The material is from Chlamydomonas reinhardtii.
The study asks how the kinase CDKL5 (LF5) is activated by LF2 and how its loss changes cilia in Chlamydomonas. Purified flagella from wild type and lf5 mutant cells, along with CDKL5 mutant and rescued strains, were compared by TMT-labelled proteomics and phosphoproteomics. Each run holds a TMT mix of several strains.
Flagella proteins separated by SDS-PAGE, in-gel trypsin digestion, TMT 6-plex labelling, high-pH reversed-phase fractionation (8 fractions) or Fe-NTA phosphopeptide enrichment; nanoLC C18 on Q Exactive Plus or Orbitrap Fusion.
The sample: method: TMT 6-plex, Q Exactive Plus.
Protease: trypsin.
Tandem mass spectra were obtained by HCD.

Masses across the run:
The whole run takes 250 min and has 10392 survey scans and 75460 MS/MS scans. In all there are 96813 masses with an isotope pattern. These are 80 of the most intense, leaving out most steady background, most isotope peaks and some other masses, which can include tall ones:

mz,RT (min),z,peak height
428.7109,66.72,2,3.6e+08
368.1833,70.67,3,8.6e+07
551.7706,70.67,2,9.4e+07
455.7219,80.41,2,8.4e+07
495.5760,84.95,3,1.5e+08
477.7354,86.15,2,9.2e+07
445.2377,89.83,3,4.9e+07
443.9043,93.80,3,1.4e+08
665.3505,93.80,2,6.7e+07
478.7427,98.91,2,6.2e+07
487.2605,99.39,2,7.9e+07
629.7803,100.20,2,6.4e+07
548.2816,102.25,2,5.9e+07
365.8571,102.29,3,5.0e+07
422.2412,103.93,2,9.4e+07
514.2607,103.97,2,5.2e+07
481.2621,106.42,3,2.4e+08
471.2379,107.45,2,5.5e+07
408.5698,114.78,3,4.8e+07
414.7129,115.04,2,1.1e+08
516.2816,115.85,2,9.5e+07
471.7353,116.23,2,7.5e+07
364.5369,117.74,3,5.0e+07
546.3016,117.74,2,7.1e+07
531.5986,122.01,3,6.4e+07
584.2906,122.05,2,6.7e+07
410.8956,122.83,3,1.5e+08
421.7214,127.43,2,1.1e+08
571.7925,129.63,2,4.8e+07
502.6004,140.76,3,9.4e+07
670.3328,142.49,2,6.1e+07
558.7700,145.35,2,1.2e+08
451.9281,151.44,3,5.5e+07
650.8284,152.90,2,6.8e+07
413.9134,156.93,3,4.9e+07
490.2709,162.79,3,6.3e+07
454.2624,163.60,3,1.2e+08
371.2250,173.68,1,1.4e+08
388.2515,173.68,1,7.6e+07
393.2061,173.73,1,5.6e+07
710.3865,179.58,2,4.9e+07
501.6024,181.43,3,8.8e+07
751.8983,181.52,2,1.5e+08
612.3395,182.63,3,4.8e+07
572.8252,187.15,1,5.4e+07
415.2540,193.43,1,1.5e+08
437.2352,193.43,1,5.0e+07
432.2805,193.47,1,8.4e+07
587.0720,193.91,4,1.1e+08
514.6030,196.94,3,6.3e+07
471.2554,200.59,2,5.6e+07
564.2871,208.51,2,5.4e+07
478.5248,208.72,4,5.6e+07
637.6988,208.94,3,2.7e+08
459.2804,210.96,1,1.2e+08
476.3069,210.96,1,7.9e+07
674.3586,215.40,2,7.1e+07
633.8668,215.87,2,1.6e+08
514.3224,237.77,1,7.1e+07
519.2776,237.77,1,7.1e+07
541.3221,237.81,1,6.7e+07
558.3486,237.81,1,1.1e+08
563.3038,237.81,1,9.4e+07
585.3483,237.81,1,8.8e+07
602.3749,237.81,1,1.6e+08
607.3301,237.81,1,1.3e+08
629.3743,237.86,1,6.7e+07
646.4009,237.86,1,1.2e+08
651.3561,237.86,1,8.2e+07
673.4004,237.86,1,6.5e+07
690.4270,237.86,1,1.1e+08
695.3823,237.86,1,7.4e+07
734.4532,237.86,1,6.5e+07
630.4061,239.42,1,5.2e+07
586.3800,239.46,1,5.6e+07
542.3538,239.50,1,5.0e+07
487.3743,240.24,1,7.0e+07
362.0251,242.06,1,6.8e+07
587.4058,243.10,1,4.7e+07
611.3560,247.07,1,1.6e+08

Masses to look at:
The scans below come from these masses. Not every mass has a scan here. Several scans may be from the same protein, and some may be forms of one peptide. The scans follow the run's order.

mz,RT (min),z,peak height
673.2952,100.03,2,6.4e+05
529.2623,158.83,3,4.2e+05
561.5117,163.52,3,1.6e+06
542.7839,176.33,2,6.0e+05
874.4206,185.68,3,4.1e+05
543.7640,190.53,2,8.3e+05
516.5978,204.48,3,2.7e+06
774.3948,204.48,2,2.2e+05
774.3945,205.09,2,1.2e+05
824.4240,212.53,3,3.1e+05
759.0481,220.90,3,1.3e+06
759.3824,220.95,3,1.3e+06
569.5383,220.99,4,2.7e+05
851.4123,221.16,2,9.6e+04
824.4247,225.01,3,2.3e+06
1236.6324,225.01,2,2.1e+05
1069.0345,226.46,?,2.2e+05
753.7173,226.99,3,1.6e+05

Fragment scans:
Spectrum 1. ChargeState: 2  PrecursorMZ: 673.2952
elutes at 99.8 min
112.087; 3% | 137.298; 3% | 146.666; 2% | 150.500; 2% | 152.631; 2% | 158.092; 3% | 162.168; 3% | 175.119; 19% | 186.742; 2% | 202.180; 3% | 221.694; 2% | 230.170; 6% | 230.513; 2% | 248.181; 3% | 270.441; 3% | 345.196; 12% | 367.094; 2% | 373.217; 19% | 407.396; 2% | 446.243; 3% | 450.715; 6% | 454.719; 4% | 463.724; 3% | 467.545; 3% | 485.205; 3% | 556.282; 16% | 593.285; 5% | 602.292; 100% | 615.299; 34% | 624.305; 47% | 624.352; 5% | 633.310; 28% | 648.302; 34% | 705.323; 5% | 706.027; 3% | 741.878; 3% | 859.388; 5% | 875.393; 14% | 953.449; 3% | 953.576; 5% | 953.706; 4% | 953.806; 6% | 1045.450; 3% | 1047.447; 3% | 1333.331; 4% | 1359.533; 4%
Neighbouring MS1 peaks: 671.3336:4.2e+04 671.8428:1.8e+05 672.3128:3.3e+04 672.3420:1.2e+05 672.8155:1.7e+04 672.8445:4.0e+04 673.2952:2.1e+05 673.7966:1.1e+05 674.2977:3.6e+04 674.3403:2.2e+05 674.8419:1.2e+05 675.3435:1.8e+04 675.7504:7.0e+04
Best hit: [TMT6plex]-DTSDGTS[Phospho]PTR (0.95)
Source protein: Uncharacterized protein (CHLRE_02g095149v5, A0A2K3E1X6)
Peak labels: 112.087 R-NH3 immonium, 158.092 y1-NH3, 175.119 y1, 230.170 cleaved tag, 345.196 b1, 373.217 y3, 446.243 b2, 624.305 prec-H3PO4++, 648.302 b4, 705.323 b5, 875.393 b7-H3PO4

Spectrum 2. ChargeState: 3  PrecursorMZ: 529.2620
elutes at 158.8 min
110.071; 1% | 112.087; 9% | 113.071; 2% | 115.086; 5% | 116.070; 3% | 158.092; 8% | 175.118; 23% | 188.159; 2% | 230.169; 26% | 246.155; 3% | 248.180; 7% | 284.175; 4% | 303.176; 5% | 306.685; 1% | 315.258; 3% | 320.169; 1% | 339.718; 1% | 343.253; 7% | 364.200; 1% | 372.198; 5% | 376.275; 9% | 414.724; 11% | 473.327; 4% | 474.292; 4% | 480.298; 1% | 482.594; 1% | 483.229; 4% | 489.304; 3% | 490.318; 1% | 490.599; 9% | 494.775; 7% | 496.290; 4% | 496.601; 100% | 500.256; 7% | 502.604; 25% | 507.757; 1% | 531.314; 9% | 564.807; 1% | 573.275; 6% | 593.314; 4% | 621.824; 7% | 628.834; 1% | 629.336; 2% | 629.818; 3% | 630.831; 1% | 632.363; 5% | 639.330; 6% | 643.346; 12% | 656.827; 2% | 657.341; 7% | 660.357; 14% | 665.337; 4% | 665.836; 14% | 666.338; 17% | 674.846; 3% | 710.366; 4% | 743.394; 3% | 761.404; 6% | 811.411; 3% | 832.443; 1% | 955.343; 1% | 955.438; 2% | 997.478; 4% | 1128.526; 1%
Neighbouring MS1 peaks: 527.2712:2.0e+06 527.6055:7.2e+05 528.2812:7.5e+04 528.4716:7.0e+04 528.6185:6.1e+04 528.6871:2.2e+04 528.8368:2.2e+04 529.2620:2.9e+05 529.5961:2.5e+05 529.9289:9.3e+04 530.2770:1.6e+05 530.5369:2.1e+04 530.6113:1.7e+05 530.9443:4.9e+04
Best hit: [TMT6plex]-LMGETARQS[Phospho]GAR (0.99)
Source protein: Uncharacterized protein (CHLRE_02g095149v5, A0A2K3E1X6)
Peak labels: 112.087 R-NH3 immonium, 158.092 y1-NH3, 175.118 y1, 230.169 cleaved tag, 246.155 y2, 303.176 y3, 315.258 a1, 343.253 b1, 364.200 y7-H3PO4++, 372.198 y4-H3PO4, 414.724 y8-H3PO4++, 474.292 b2, 494.775 b7++, 496.601 prec-H3PO4+++, 500.256 y5-H3PO4, 507.757 y10-H3PO4++, 531.314 b3, 573.275 y11-H3PO4++, 593.314 b9-H3PO4++, 621.824 b10-H3PO4++, 632.363 a4, 657.341 b11-H3PO4++, 660.357 b4, 743.394 b5-H2O, 761.404 b5, 832.443 b6

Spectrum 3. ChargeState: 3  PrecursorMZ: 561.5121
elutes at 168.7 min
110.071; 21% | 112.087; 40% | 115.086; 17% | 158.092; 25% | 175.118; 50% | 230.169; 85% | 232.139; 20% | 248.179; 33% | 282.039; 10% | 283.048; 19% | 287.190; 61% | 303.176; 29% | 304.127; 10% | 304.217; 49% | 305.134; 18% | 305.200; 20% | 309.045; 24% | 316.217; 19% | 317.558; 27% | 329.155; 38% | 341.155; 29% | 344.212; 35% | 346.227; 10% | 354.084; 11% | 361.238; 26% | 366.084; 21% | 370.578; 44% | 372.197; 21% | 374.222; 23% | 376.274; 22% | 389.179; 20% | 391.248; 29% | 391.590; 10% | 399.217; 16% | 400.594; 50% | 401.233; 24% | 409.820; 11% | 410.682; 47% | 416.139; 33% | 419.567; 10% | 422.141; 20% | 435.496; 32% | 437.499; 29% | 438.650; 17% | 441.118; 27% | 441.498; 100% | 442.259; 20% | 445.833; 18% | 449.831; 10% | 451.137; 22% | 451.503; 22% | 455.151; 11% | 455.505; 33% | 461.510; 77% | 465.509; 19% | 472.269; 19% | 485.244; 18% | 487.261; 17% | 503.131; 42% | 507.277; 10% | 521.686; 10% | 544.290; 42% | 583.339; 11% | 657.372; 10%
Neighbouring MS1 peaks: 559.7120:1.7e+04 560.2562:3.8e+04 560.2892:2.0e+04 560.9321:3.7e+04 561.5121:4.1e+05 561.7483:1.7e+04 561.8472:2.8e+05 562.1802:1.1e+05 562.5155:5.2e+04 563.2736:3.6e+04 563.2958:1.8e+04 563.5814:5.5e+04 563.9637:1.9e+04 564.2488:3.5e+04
Best hit: unknown

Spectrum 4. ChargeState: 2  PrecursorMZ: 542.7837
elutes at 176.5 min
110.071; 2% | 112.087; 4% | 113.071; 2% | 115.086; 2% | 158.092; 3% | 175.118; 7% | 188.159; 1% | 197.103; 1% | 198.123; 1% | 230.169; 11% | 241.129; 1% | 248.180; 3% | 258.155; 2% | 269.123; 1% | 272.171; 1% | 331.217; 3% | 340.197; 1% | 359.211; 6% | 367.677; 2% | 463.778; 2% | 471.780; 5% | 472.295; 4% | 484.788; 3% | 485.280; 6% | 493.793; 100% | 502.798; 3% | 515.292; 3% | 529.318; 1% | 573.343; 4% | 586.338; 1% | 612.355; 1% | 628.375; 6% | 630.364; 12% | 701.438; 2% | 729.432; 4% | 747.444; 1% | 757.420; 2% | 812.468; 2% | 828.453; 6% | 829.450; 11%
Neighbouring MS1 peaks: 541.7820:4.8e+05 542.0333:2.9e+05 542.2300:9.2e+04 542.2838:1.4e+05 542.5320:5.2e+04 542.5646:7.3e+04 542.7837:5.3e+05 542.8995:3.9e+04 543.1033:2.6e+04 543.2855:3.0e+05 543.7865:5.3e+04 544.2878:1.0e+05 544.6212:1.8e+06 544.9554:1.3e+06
Best hit: [TMT6plex]-ELTGVT[Phospho]R (0.99)
Source protein: Uncharacterized protein (CHLRE_02g095149v5, A0A2K3E1X6)
Peak labels: 112.087 R-NH3 immonium, 158.092 y1-NH3, 175.118 y1, 230.169 cleaved tag, 258.155 y2-H3PO4, 331.217 a1, 359.211 b1, 472.295 b2, 493.793 prec-H3PO4++, 515.292 y5-H3PO4, 573.343 b3, 612.355 b4-H2O, 628.375 y6-H3PO4, 630.364 b4, 701.438 a5, 729.432 b5, 812.468 b6-H3PO4

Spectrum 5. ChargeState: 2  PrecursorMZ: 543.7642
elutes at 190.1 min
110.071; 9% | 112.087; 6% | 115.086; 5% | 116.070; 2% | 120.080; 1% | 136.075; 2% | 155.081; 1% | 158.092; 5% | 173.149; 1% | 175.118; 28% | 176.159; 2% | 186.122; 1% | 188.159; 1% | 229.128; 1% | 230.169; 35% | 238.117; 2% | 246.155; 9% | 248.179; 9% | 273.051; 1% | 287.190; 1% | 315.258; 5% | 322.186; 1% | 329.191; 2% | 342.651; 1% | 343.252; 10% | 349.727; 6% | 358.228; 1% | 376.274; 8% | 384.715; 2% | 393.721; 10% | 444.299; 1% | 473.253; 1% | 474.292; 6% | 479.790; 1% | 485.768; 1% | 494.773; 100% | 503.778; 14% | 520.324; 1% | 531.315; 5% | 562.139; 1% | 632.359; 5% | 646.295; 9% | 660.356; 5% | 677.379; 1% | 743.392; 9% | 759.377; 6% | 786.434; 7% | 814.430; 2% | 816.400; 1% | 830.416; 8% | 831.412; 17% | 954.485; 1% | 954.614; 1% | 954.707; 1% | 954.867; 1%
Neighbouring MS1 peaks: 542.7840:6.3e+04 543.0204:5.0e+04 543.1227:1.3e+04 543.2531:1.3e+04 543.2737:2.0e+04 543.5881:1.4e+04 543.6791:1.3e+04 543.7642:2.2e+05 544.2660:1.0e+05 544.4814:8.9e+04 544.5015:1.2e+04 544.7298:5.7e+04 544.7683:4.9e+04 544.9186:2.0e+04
Against scan 2, this peptide measures about 499.25 Da lighter. The peaks in common include scan 2's b1, b2, b3, b4, y1 and y2.
Best hit: [TMT6plex]-LMGET[Phospho]AR (0.99)
Source protein: Uncharacterized protein (CHLRE_02g095149v5, A0A2K3E1X6)
Peak labels: 112.087 R-NH3 immonium, 158.092 y1-NH3, 175.118 y1, 229.128 y2-NH3, 230.169 cleaved tag, 246.155 y2, 315.258 a1, 329.191 y3-H3PO4, 343.252 b1, 474.292 b2, 494.773 prec-H3PO4++, 531.315 b3, 632.359 a4, 646.295 y6-H3PO4, 660.356 b4, 743.392 b5-H3PO4, 814.430 b6-H3PO4

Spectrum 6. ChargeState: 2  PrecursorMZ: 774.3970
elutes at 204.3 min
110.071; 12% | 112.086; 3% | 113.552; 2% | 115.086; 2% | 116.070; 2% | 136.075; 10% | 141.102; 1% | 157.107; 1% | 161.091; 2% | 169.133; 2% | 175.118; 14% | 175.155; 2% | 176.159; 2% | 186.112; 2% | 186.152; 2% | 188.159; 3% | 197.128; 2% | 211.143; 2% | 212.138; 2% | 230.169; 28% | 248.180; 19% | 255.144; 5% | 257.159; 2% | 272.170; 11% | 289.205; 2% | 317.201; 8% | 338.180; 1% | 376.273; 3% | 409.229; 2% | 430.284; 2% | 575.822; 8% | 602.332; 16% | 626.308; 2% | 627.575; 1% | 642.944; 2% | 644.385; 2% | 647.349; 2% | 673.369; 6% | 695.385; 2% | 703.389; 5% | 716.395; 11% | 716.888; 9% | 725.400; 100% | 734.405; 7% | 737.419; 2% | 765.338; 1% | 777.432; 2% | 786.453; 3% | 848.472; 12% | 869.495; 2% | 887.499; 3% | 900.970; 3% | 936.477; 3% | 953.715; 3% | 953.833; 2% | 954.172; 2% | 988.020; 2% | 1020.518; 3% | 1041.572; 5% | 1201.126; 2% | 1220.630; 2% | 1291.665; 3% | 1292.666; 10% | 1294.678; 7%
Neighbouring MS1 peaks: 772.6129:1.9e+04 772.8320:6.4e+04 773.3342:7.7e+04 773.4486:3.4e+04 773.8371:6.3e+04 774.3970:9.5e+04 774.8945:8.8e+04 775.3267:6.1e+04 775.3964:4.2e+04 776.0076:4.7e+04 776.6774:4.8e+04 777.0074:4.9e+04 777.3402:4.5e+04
Best hit: [TMT6plex]-SLGDALTAT[Phospho]HPR (0.80); else [TMT6plex]-SLGDALT[Phospho]ATHPR (0.10)
Source protein: Uncharacterized protein (CHLRE_02g095149v5, A0A2K3E1X6)
Peak labels (top candidate): 110.071 H immonium, 112.086 R-NH3 immonium, 157.107 y1-H2O, 175.118 y1, 230.169 cleaved tag, 255.144 y2-NH3, 272.170 y2, 289.205 a1, 317.201 b1, 409.229 y3, 430.284 b2, 602.332 b4, 673.369 b5, 725.400 prec-H3PO4++, 777.432 y7-H3PO4, 786.453 b6, 848.472 y8-H3PO4, 869.495 b7-H2O, 887.499 b7, 1020.518 y10-H3PO4, 1041.572 b9-H3PO4

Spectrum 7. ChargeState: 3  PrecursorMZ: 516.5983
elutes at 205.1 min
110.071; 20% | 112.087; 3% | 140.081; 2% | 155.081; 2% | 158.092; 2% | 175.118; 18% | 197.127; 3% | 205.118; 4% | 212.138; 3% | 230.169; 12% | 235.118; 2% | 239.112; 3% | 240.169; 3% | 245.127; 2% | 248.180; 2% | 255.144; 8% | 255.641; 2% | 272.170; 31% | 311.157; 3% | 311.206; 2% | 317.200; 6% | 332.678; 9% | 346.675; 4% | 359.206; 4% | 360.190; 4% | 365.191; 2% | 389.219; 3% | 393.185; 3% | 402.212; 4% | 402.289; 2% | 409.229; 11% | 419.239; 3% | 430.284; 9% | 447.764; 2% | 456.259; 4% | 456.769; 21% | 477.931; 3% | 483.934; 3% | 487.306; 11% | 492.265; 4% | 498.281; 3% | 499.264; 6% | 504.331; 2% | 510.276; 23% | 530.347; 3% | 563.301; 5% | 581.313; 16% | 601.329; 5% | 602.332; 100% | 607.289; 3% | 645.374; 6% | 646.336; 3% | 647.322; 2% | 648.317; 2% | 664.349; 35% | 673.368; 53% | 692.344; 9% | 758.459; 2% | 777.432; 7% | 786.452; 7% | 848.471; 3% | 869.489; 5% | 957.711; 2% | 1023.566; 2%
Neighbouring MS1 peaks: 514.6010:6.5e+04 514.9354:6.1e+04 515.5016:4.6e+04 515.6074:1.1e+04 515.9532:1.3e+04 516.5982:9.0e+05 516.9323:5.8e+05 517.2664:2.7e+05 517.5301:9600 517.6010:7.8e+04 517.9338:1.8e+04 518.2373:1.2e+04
Best hit: [TMT6plex]-SLGDALT[Phospho]ATHPR (0.99)
Source protein: Uncharacterized protein (CHLRE_02g095149v5, A0A2K3E1X6)
Peak labels: 110.071 H immonium, 112.087 R-NH3 immonium, 158.092 y1-NH3, 175.118 y1, 205.118 y3++, 230.169 cleaved tag, 235.118 int. HP, 239.112 int. TH, 255.144 y2-NH3, 255.641 y4++, 272.170 y2, 317.200 b1, 332.678 y6-H3PO4++, 389.219 y7-H3PO4++, 402.289 a2, 409.229 y3, 430.284 b2, 483.934 prec-H3PO4+++, 487.306 b3, 492.265 y4-H2O, 510.276 y4, 563.301 y5-H2O, 581.313 y5, 602.332 b4, 607.289 y11-H2O++, 645.374 a5, 664.349 y6-H3PO4, 673.368 b5, 758.459 a6, 777.432 y7-H3PO4, 786.452 b6, 848.471 y8-H3PO4, 869.489 b7-H3PO4

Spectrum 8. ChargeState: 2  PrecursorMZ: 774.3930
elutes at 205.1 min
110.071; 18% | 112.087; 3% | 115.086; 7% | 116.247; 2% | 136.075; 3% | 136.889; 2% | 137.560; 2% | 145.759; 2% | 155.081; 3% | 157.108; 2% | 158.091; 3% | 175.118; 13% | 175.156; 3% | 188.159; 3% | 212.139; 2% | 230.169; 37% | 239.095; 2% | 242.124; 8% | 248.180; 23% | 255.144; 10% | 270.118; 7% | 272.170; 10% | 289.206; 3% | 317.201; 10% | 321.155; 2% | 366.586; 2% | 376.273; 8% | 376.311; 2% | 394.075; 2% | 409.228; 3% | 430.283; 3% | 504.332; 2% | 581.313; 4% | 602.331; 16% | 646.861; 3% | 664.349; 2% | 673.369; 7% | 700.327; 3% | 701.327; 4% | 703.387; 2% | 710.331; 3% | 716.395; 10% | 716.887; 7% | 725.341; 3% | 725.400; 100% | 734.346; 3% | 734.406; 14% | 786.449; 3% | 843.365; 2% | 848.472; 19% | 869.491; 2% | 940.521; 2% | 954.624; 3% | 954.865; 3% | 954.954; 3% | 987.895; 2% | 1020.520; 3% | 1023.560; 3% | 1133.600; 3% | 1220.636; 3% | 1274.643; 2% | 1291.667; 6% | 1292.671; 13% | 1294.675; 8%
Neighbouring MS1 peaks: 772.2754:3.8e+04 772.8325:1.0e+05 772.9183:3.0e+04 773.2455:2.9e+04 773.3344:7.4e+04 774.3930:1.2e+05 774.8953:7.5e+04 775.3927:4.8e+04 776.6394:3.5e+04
The same neutral mass as scan 7, in a different charge state and at about the same time. The peaks in common include scan 7's b2, b4, b5, b6, y1, y2, y3 and y5.
Best hit: [TMT6plex]-SLGDALT[Phospho]ATHPR (0.98)
Source protein: Uncharacterized protein (CHLRE_02g095149v5, A0A2K3E1X6)
Peak labels: 110.071 H immonium, 112.087 R-NH3 immonium, 157.108 y1-H2O, 158.091 y1-NH3, 175.118 y1, 230.169 cleaved tag, 255.144 y2-NH3, 272.170 y2, 289.206 a1, 317.201 b1, 409.228 y3, 430.283 b2, 581.313 y5, 602.331 b4, 664.349 y6-H3PO4, 673.369 b5, 725.400 prec-H3PO4++, 786.449 b6, 848.472 y8-H3PO4, 869.491 b7-H3PO4, 940.521 b8-H3PO4, 1020.520 y10-H3PO4, 1133.600 y11-H3PO4

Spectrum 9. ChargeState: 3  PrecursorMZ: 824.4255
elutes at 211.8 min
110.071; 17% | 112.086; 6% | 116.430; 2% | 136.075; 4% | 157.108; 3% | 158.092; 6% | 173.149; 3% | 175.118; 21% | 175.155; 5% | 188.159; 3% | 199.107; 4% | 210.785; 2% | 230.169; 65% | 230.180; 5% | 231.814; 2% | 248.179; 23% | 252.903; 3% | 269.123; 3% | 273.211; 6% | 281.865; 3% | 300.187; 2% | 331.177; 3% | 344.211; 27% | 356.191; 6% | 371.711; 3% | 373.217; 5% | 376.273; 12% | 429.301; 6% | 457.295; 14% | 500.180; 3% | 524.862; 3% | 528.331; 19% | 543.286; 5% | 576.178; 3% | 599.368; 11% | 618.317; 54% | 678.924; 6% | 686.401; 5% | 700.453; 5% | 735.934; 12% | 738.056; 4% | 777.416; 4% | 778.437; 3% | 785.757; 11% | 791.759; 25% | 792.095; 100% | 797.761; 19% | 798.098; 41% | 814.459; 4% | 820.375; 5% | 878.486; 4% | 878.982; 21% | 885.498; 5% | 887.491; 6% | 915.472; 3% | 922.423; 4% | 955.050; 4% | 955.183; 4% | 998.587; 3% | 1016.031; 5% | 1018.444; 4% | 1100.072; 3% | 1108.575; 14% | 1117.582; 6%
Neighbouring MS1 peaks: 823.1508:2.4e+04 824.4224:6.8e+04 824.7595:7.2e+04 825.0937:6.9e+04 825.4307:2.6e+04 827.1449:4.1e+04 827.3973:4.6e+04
Best hit: [TMT6plex]-NLAASQALK[TMT6plex]DT[Phospho]SDGTSPTR (0.90); else [TMT6plex]-NLAASQALK[TMT6plex]DTS[Phospho]DGTSPTR (0.05)
Source protein: Uncharacterized protein (CHLRE_02g095149v5, A0A2K3E1X6)
Peak labels (top candidate): 112.086 R-NH3 immonium, 157.108 y1-H2O, 158.092 y1-NH3, 175.118 y1, 230.169 cleaved tag, 344.211 b1, 356.191 y3-NH3, 373.217 y3, 429.301 a2, 457.295 b2, 528.331 b3, 543.286 y5-H2O, 599.368 b4, 618.317 y6, 686.401 b5, 735.934 b10++, 791.759 prec-H3PO4+++, 814.459 b6, 820.375 y8, 878.486 b13-H3PO4++, 885.498 b7, 998.587 b8, 1018.444 y10-H3PO4, 1100.072 b18-H3PO4++

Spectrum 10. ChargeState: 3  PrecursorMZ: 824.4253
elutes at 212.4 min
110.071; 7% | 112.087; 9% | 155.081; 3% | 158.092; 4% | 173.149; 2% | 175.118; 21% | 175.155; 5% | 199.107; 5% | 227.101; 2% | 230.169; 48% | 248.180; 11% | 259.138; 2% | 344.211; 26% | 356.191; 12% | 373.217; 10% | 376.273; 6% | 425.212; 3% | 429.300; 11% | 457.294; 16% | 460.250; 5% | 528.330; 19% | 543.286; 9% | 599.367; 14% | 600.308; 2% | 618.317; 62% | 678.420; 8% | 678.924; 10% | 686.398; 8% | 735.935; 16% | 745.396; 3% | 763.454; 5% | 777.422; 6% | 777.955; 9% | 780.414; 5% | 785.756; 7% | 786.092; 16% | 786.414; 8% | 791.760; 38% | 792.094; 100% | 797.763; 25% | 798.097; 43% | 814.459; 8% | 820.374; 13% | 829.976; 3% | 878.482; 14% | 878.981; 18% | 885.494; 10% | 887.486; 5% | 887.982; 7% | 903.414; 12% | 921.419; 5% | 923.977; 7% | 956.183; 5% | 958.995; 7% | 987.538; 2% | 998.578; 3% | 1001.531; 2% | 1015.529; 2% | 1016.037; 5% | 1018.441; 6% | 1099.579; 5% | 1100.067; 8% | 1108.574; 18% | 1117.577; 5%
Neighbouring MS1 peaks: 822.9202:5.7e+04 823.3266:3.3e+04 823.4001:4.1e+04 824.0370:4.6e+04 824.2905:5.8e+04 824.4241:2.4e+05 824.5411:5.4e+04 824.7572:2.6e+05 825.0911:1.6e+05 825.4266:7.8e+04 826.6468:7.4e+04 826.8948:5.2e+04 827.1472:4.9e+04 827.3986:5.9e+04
Same precursor as scan 9. The peaks in common include that scan's b6, b7, b8, b10++, y1, y3, y6 and y8.
Best hit: [TMT6plex]-NLAASQALK[TMT6plex]DT[Phospho]SDGTSPTR (0.95)
Source protein: Uncharacterized protein (CHLRE_02g095149v5, A0A2K3E1X6)
Peak labels: 112.087 R-NH3 immonium, 158.092 y1-NH3, 175.118 y1, 199.107 int. PT, 230.169 cleaved tag, 259.138 y2-NH3, 344.211 b1, 356.191 y3-NH3, 373.217 y3, 429.300 a2, 457.294 b2, 460.250 y4, 528.330 b3, 543.286 y5-H2O, 599.367 b4, 600.308 y6-H2O, 618.317 y6, 678.420 b9++, 678.924 b9++ iso1, 686.398 b5, 735.935 b10++, 780.414 y13-H3PO4++, 791.760 prec-H3PO4+++, 792.094 prec-H3PO4+++ iso1, 814.459 b6, 820.374 y8, 878.482 b13-H3PO4++, 878.981 b13-H3PO4++ iso1, 885.494 b7, 903.414 y9-H3PO4, 958.995 y17-H3PO4++, 998.578 b8, 1015.529 y18-H3PO4++, 1016.037 y18-H3PO4++ iso1, 1018.441 y10-H3PO4

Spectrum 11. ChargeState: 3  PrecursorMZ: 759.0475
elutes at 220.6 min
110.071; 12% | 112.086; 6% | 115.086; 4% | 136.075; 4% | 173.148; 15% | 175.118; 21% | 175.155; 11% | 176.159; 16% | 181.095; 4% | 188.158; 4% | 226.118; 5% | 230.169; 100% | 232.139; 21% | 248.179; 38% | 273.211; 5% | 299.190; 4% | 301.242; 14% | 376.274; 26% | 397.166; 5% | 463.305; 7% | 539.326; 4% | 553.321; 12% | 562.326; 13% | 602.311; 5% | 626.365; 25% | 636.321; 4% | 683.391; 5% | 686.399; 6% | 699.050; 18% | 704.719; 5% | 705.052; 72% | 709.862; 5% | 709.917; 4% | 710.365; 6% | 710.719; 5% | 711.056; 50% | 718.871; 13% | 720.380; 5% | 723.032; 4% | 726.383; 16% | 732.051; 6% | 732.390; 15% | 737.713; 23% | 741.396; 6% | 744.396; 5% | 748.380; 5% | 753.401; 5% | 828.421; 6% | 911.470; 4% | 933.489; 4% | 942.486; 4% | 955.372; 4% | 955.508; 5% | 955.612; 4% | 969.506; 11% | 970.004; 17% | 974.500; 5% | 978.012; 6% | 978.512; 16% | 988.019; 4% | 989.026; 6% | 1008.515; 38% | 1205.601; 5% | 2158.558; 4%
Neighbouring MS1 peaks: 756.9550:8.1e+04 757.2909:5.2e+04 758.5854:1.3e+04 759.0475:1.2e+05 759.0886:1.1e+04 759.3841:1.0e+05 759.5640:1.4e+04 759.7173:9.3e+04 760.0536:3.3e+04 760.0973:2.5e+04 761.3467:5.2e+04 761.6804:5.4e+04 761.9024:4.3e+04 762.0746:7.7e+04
Best hit: [TMT6plex]-S[Phospho]TNFSK[TMT6plex]PM[Oxidation]SDYSK[TMT6plex] (0.98)
Source protein: Uncharacterized protein (CHLRE_02g095149v5, A0A2K3E1X6)
Peak labels: 136.075 Y immonium, 230.169 cleaved tag, 376.274 y1, 397.166 b1, 463.305 y2, 553.321 b6-H3PO4++, 602.311 b6++, 626.365 y3, 718.871 b9-H3PO4++, 726.383 prec-H3PO4+++, 737.713 prec-CH4SO+++, 741.396 y4, 748.380 b5-H3PO4, 828.421 y5, 1008.515 y7-CH4SO

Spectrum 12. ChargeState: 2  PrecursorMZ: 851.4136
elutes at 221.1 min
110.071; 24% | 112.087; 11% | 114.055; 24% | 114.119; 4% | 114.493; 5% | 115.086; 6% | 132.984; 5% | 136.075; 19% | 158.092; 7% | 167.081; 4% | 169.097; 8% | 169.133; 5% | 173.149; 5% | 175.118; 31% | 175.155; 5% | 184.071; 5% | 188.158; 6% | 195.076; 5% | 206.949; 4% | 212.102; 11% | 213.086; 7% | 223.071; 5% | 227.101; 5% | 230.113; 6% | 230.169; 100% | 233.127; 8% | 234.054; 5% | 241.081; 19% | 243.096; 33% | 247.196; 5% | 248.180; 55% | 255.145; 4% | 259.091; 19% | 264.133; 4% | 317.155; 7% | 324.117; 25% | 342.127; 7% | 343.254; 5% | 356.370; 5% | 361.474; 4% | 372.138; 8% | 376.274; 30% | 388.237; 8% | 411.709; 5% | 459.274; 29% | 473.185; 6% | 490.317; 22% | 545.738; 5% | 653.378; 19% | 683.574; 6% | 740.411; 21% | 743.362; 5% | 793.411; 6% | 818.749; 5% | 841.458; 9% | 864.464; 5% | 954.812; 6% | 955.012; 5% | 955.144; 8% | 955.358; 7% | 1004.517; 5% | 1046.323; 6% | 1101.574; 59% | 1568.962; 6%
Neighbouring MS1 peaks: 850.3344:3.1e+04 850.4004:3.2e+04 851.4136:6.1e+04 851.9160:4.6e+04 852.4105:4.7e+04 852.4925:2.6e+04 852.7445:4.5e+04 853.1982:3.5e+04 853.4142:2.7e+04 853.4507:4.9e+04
Best hit: [Acetyl]-AEETQPYTSYNK[TMT6plex] (0.99)
Source protein: Uncharacterized protein (CHLRE_02g095149v5, A0A2K3E1X6)
Peak labels: 114.055 b1, 136.075 Y immonium, 230.169 cleaved tag, 243.096 b2, 372.138 b3, 376.274 y1, 473.185 b4, 490.317 y2, 653.378 y3, 740.411 y4, 841.458 y5, 1004.517 y6, 1101.574 y7

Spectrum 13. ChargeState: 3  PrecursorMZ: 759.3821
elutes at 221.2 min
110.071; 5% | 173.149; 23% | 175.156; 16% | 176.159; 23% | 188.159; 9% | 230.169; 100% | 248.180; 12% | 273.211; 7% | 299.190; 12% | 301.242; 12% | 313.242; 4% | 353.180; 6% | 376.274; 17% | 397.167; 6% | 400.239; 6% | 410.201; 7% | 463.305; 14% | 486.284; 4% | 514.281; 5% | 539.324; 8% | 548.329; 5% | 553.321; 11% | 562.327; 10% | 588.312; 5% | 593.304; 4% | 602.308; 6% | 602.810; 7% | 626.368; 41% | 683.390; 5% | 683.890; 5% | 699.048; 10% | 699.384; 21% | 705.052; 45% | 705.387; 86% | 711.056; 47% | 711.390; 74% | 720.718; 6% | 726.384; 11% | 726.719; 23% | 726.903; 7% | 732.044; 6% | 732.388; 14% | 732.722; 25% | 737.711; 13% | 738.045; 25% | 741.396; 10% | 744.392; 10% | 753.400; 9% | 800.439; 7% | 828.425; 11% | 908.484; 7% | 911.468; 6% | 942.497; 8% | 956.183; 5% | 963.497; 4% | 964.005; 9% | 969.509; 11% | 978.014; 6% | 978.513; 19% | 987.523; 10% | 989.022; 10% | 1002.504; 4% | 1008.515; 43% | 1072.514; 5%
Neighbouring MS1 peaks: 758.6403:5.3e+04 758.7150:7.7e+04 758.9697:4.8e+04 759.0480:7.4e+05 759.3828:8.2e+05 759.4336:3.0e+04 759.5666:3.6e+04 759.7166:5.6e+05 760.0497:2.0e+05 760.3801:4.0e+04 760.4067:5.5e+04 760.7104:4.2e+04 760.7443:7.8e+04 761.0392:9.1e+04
Best hit: [TMT6plex]-S[Phospho]TNFSK[TMT6plex]PM[Oxidation]SDYSK[TMT6plex] via the M+1 peak (0.85)
Source protein: Uncharacterized protein (CHLRE_02g095149v5, A0A2K3E1X6)
Peak labels: 230.169 cleaved tag, 376.274 y1, 397.167 b1, 400.239 b2-H3PO4, 463.305 y2, 514.281 b3-H3PO4, 553.321 b6-H3PO4++, 593.304 b6-H2O++, 602.308 b6++, 602.810 b6++ iso1, 626.368 y3, 726.384 prec-H3PO4+++, 726.719 prec-H3PO4+++ iso1, 737.711 prec-CH4SO+++, 738.045 prec-CH4SO+++ iso1, 741.396 y4, 828.425 y5, 911.468 y6-CH4SO, 1008.515 y7-CH4SO, 1072.514 y7

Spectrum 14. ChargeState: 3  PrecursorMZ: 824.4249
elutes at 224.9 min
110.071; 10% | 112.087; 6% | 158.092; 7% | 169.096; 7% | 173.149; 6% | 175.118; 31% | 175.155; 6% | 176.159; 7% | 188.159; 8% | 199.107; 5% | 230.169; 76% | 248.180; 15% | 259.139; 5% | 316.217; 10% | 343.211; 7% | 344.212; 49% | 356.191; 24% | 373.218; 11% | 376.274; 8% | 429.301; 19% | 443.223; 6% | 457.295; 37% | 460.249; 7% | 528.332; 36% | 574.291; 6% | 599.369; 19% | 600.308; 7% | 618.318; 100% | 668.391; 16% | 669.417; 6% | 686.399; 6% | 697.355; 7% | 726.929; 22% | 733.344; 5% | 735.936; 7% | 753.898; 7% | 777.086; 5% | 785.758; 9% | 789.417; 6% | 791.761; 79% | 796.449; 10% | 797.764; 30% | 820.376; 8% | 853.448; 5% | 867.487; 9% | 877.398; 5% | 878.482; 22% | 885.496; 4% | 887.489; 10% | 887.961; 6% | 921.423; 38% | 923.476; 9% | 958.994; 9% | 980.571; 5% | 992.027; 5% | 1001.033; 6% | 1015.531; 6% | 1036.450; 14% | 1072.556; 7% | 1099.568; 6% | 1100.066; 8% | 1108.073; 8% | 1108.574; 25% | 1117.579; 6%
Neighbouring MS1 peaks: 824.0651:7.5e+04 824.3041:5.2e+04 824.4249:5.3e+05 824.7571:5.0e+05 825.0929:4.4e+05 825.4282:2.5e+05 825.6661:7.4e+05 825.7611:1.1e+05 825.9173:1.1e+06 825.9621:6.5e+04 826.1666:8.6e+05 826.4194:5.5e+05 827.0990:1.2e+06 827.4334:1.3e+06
Same precursor as scan 10, but 13 min later. A modification may sit on another residue here, which would move the fragments between the two sites. The peaks in common include that scan's b2, b3, b4, y1, y3, y4, y6 and y8.
Best hit: [TMT6plex]-NLAAS[Phospho]QALK[TMT6plex]DTSDGTSPTR (0.99)
Source protein: Uncharacterized protein (CHLRE_02g095149v5, A0A2K3E1X6)
Peak labels: 112.087 R-NH3 immonium, 158.092 y1-NH3, 175.118 y1, 199.107 int. PT, 230.169 cleaved tag, 259.139 y2-NH3, 316.217 a1, 344.212 b1, 356.191 y3-NH3, 373.218 y3, 429.301 a2, 443.223 y4-NH3, 457.295 b2, 460.249 y4, 528.332 b3, 599.369 b4, 600.308 y6-H2O, 618.318 y6, 668.391 b5-H3PO4, 669.417 b9-H3PO4++, 697.355 y11++, 726.929 b10-H3PO4++, 733.344 y7, 753.898 y12++, 789.417 y13++, 791.761 prec-H3PO4+++, 796.449 b6-H3PO4, 820.376 y8, 853.448 y14++, 867.487 b7-H3PO4, 877.398 b6-NH3, 878.482 b13-H3PO4++, 887.961 y15-H3PO4++, 921.423 y9, 923.476 y16-H3PO4++, 958.994 y17-H3PO4++, 980.571 b8-H3PO4, 1001.033 b16-H3PO4++, 1015.531 y18-H3PO4++, 1036.450 y10

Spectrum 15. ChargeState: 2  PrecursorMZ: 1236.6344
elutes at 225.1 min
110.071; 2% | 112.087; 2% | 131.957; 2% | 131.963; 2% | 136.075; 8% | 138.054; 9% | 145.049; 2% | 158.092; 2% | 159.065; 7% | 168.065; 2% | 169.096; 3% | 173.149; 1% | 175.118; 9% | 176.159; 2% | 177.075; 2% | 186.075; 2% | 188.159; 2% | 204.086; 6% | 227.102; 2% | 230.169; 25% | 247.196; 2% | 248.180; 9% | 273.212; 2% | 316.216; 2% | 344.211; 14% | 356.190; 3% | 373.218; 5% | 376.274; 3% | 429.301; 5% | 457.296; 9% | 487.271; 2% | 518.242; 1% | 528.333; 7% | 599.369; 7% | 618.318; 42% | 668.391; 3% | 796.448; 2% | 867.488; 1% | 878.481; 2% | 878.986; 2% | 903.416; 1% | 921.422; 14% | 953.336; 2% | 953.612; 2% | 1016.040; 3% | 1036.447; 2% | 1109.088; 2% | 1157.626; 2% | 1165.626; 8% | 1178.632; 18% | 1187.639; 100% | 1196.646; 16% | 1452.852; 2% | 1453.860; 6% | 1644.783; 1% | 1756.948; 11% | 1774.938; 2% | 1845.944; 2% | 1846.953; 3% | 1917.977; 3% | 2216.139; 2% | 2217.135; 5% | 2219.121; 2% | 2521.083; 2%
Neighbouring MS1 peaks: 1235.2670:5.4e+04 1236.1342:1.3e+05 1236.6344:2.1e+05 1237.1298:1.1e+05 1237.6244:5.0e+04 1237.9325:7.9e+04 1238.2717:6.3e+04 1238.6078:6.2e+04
Best hit: [TMT6plex]-NLAAS[Phospho]QALK[TMT6plex]DTSDGTSPTR via the M+1 peak (0.99)
Source protein: Uncharacterized protein (CHLRE_02g095149v5, A0A2K3E1X6)
Peak labels: 112.087 R-NH3 immonium, 158.092 y1-NH3, 175.118 y1, 230.169 cleaved tag, 316.216 a1, 344.211 b1, 356.190 y3-NH3, 373.218 y3, 429.301 a2, 457.296 b2, 528.333 b3, 599.369 b4, 618.318 y6, 668.391 b5-H3PO4, 796.448 b6-H3PO4, 867.488 b7-H3PO4, 878.481 b13-H3PO4++, 878.986 b13-H3PO4++ iso1, 903.416 y9-H2O, 921.422 y9, 1036.447 y10, 1452.852 b10-H3PO4, 1453.860 b10-H3PO4 iso1, 1845.944 y16-H3PO4, 1846.953 y16-H3PO4 iso1

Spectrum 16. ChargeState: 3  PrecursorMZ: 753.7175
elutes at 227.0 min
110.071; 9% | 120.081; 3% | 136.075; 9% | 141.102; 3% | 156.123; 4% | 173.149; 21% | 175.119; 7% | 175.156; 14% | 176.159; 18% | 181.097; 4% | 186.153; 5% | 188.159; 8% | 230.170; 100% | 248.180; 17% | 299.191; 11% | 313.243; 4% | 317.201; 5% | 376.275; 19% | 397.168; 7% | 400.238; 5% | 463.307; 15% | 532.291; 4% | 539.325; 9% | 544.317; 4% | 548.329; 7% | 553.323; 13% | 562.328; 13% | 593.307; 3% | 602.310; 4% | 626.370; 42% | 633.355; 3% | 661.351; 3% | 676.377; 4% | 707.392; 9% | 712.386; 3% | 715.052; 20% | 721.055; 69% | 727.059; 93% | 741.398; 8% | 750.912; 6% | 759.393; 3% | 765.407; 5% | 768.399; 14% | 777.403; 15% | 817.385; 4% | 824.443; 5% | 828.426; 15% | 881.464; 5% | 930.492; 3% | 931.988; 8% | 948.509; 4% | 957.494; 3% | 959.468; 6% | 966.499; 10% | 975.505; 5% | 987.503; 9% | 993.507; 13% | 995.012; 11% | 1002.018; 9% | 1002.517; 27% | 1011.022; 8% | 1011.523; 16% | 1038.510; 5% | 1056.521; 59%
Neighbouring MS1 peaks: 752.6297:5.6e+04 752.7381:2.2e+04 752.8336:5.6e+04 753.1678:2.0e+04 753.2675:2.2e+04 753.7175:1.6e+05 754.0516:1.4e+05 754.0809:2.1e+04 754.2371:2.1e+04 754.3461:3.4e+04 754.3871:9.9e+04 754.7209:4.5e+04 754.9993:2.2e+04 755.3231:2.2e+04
Compared with scan 11, this peptide measures about 15.99 Da lighter. Recurring here: scan 11's b1, b6++, y1, y2, y3, y4 and y5.
Best hit: [TMT6plex]-S[Phospho]TNFSK[TMT6plex]PMSDYSK[TMT6plex] (0.75); else [TMT6plex]-ST[Phospho]NFSK[TMT6plex]PMSDYSK[TMT6plex] (0.25)
Source protein: Uncharacterized protein (CHLRE_02g095149v5, A0A2K3E1X6)
Peak labels (top candidate): 120.081 F immonium, 136.075 Y immonium, 230.170 cleaved tag, 376.275 y1, 397.168 b1, 400.238 b2-H3PO4, 463.307 y2, 553.323 b6-H3PO4++, 593.307 b6-H2O++, 602.310 b6++, 626.370 y3, 661.351 b4-H3PO4, 707.392 y8++, 721.055 prec-H3PO4+++, 741.398 y4, 750.912 y9++, 768.399 b10-H3PO4++, 817.385 b10++, 824.443 y10++, 828.426 y5, 881.464 y11++, 931.988 y12++, 959.468 y6, 1038.510 y7-H2O, 1056.521 y7

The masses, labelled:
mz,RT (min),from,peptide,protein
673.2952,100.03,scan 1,[TMT6plex]-DTSDGTS[Phospho]PTR,Uncharacterized protein (A0A2K3E1X6)
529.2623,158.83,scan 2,[TMT6plex]-LMGETARQS[Phospho]GAR,Uncharacterized protein (A0A2K3E1X6)
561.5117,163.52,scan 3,no label,-
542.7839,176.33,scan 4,[TMT6plex]-ELTGVT[Phospho]R,Uncharacterized protein (A0A2K3E1X6)
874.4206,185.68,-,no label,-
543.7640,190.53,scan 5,[TMT6plex]-LMGET[Phospho]AR,Uncharacterized protein (A0A2K3E1X6)
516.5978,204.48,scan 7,[TMT6plex]-SLGDALT[Phospho]ATHPR,Uncharacterized protein (A0A2K3E1X6)
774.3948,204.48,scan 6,[TMT6plex]-SLGDALTAT[Phospho]HPR (site uncertain),Uncharacterized protein (A0A2K3E1X6)
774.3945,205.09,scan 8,[TMT6plex]-SLGDALT[Phospho]ATHPR,Uncharacterized protein (A0A2K3E1X6)
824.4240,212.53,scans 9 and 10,[TMT6plex]-NLAASQALK[TMT6plex]DT[Phospho]SDGTSPTR,Uncharacterized protein (A0A2K3E1X6)
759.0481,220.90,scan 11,[TMT6plex]-S[Phospho]TNFSK[TMT6plex]PM[Oxidation]SDYSK[TMT6plex],Uncharacterized protein (A0A2K3E1X6)
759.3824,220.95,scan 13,[TMT6plex]-S[Phospho]TNFSK[TMT6plex]PM[Oxidation]SDYSK[TMT6plex] via the M+1 peak,Uncharacterized protein (A0A2K3E1X6)
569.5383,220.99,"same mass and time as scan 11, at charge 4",[TMT6plex]-S[Phospho]TNFSK[TMT6plex]PM[Oxidation]SDYSK[TMT6plex],Uncharacterized protein (A0A2K3E1X6)
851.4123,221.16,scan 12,[Acetyl]-AEETQPYTSYNK[TMT6plex],Uncharacterized protein (A0A2K3E1X6)
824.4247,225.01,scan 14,[TMT6plex]-NLAAS[Phospho]QALK[TMT6plex]DTSDGTSPTR,Uncharacterized protein (A0A2K3E1X6)
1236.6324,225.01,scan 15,[TMT6plex]-NLAAS[Phospho]QALK[TMT6plex]DTSDGTSPTR via the M+1 peak,Uncharacterized protein (A0A2K3E1X6)
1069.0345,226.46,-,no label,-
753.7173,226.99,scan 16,[TMT6plex]-S[Phospho]TNFSK[TMT6plex]PMSDYSK[TMT6plex] (site uncertain),Uncharacterized protein (A0A2K3E1X6)

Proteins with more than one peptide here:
- Scans 1, 2, 4, 5, 6, 7, 8, 9, 10, 11, 12, 13, 14, 15 and 16: 8 peptides of Uncharacterized protein (CHLRE_02g095149v5, A0A2K3E1X6). These scans cover residues 2-13, 32-69, 197-208 and 251-263 of its 268 residues.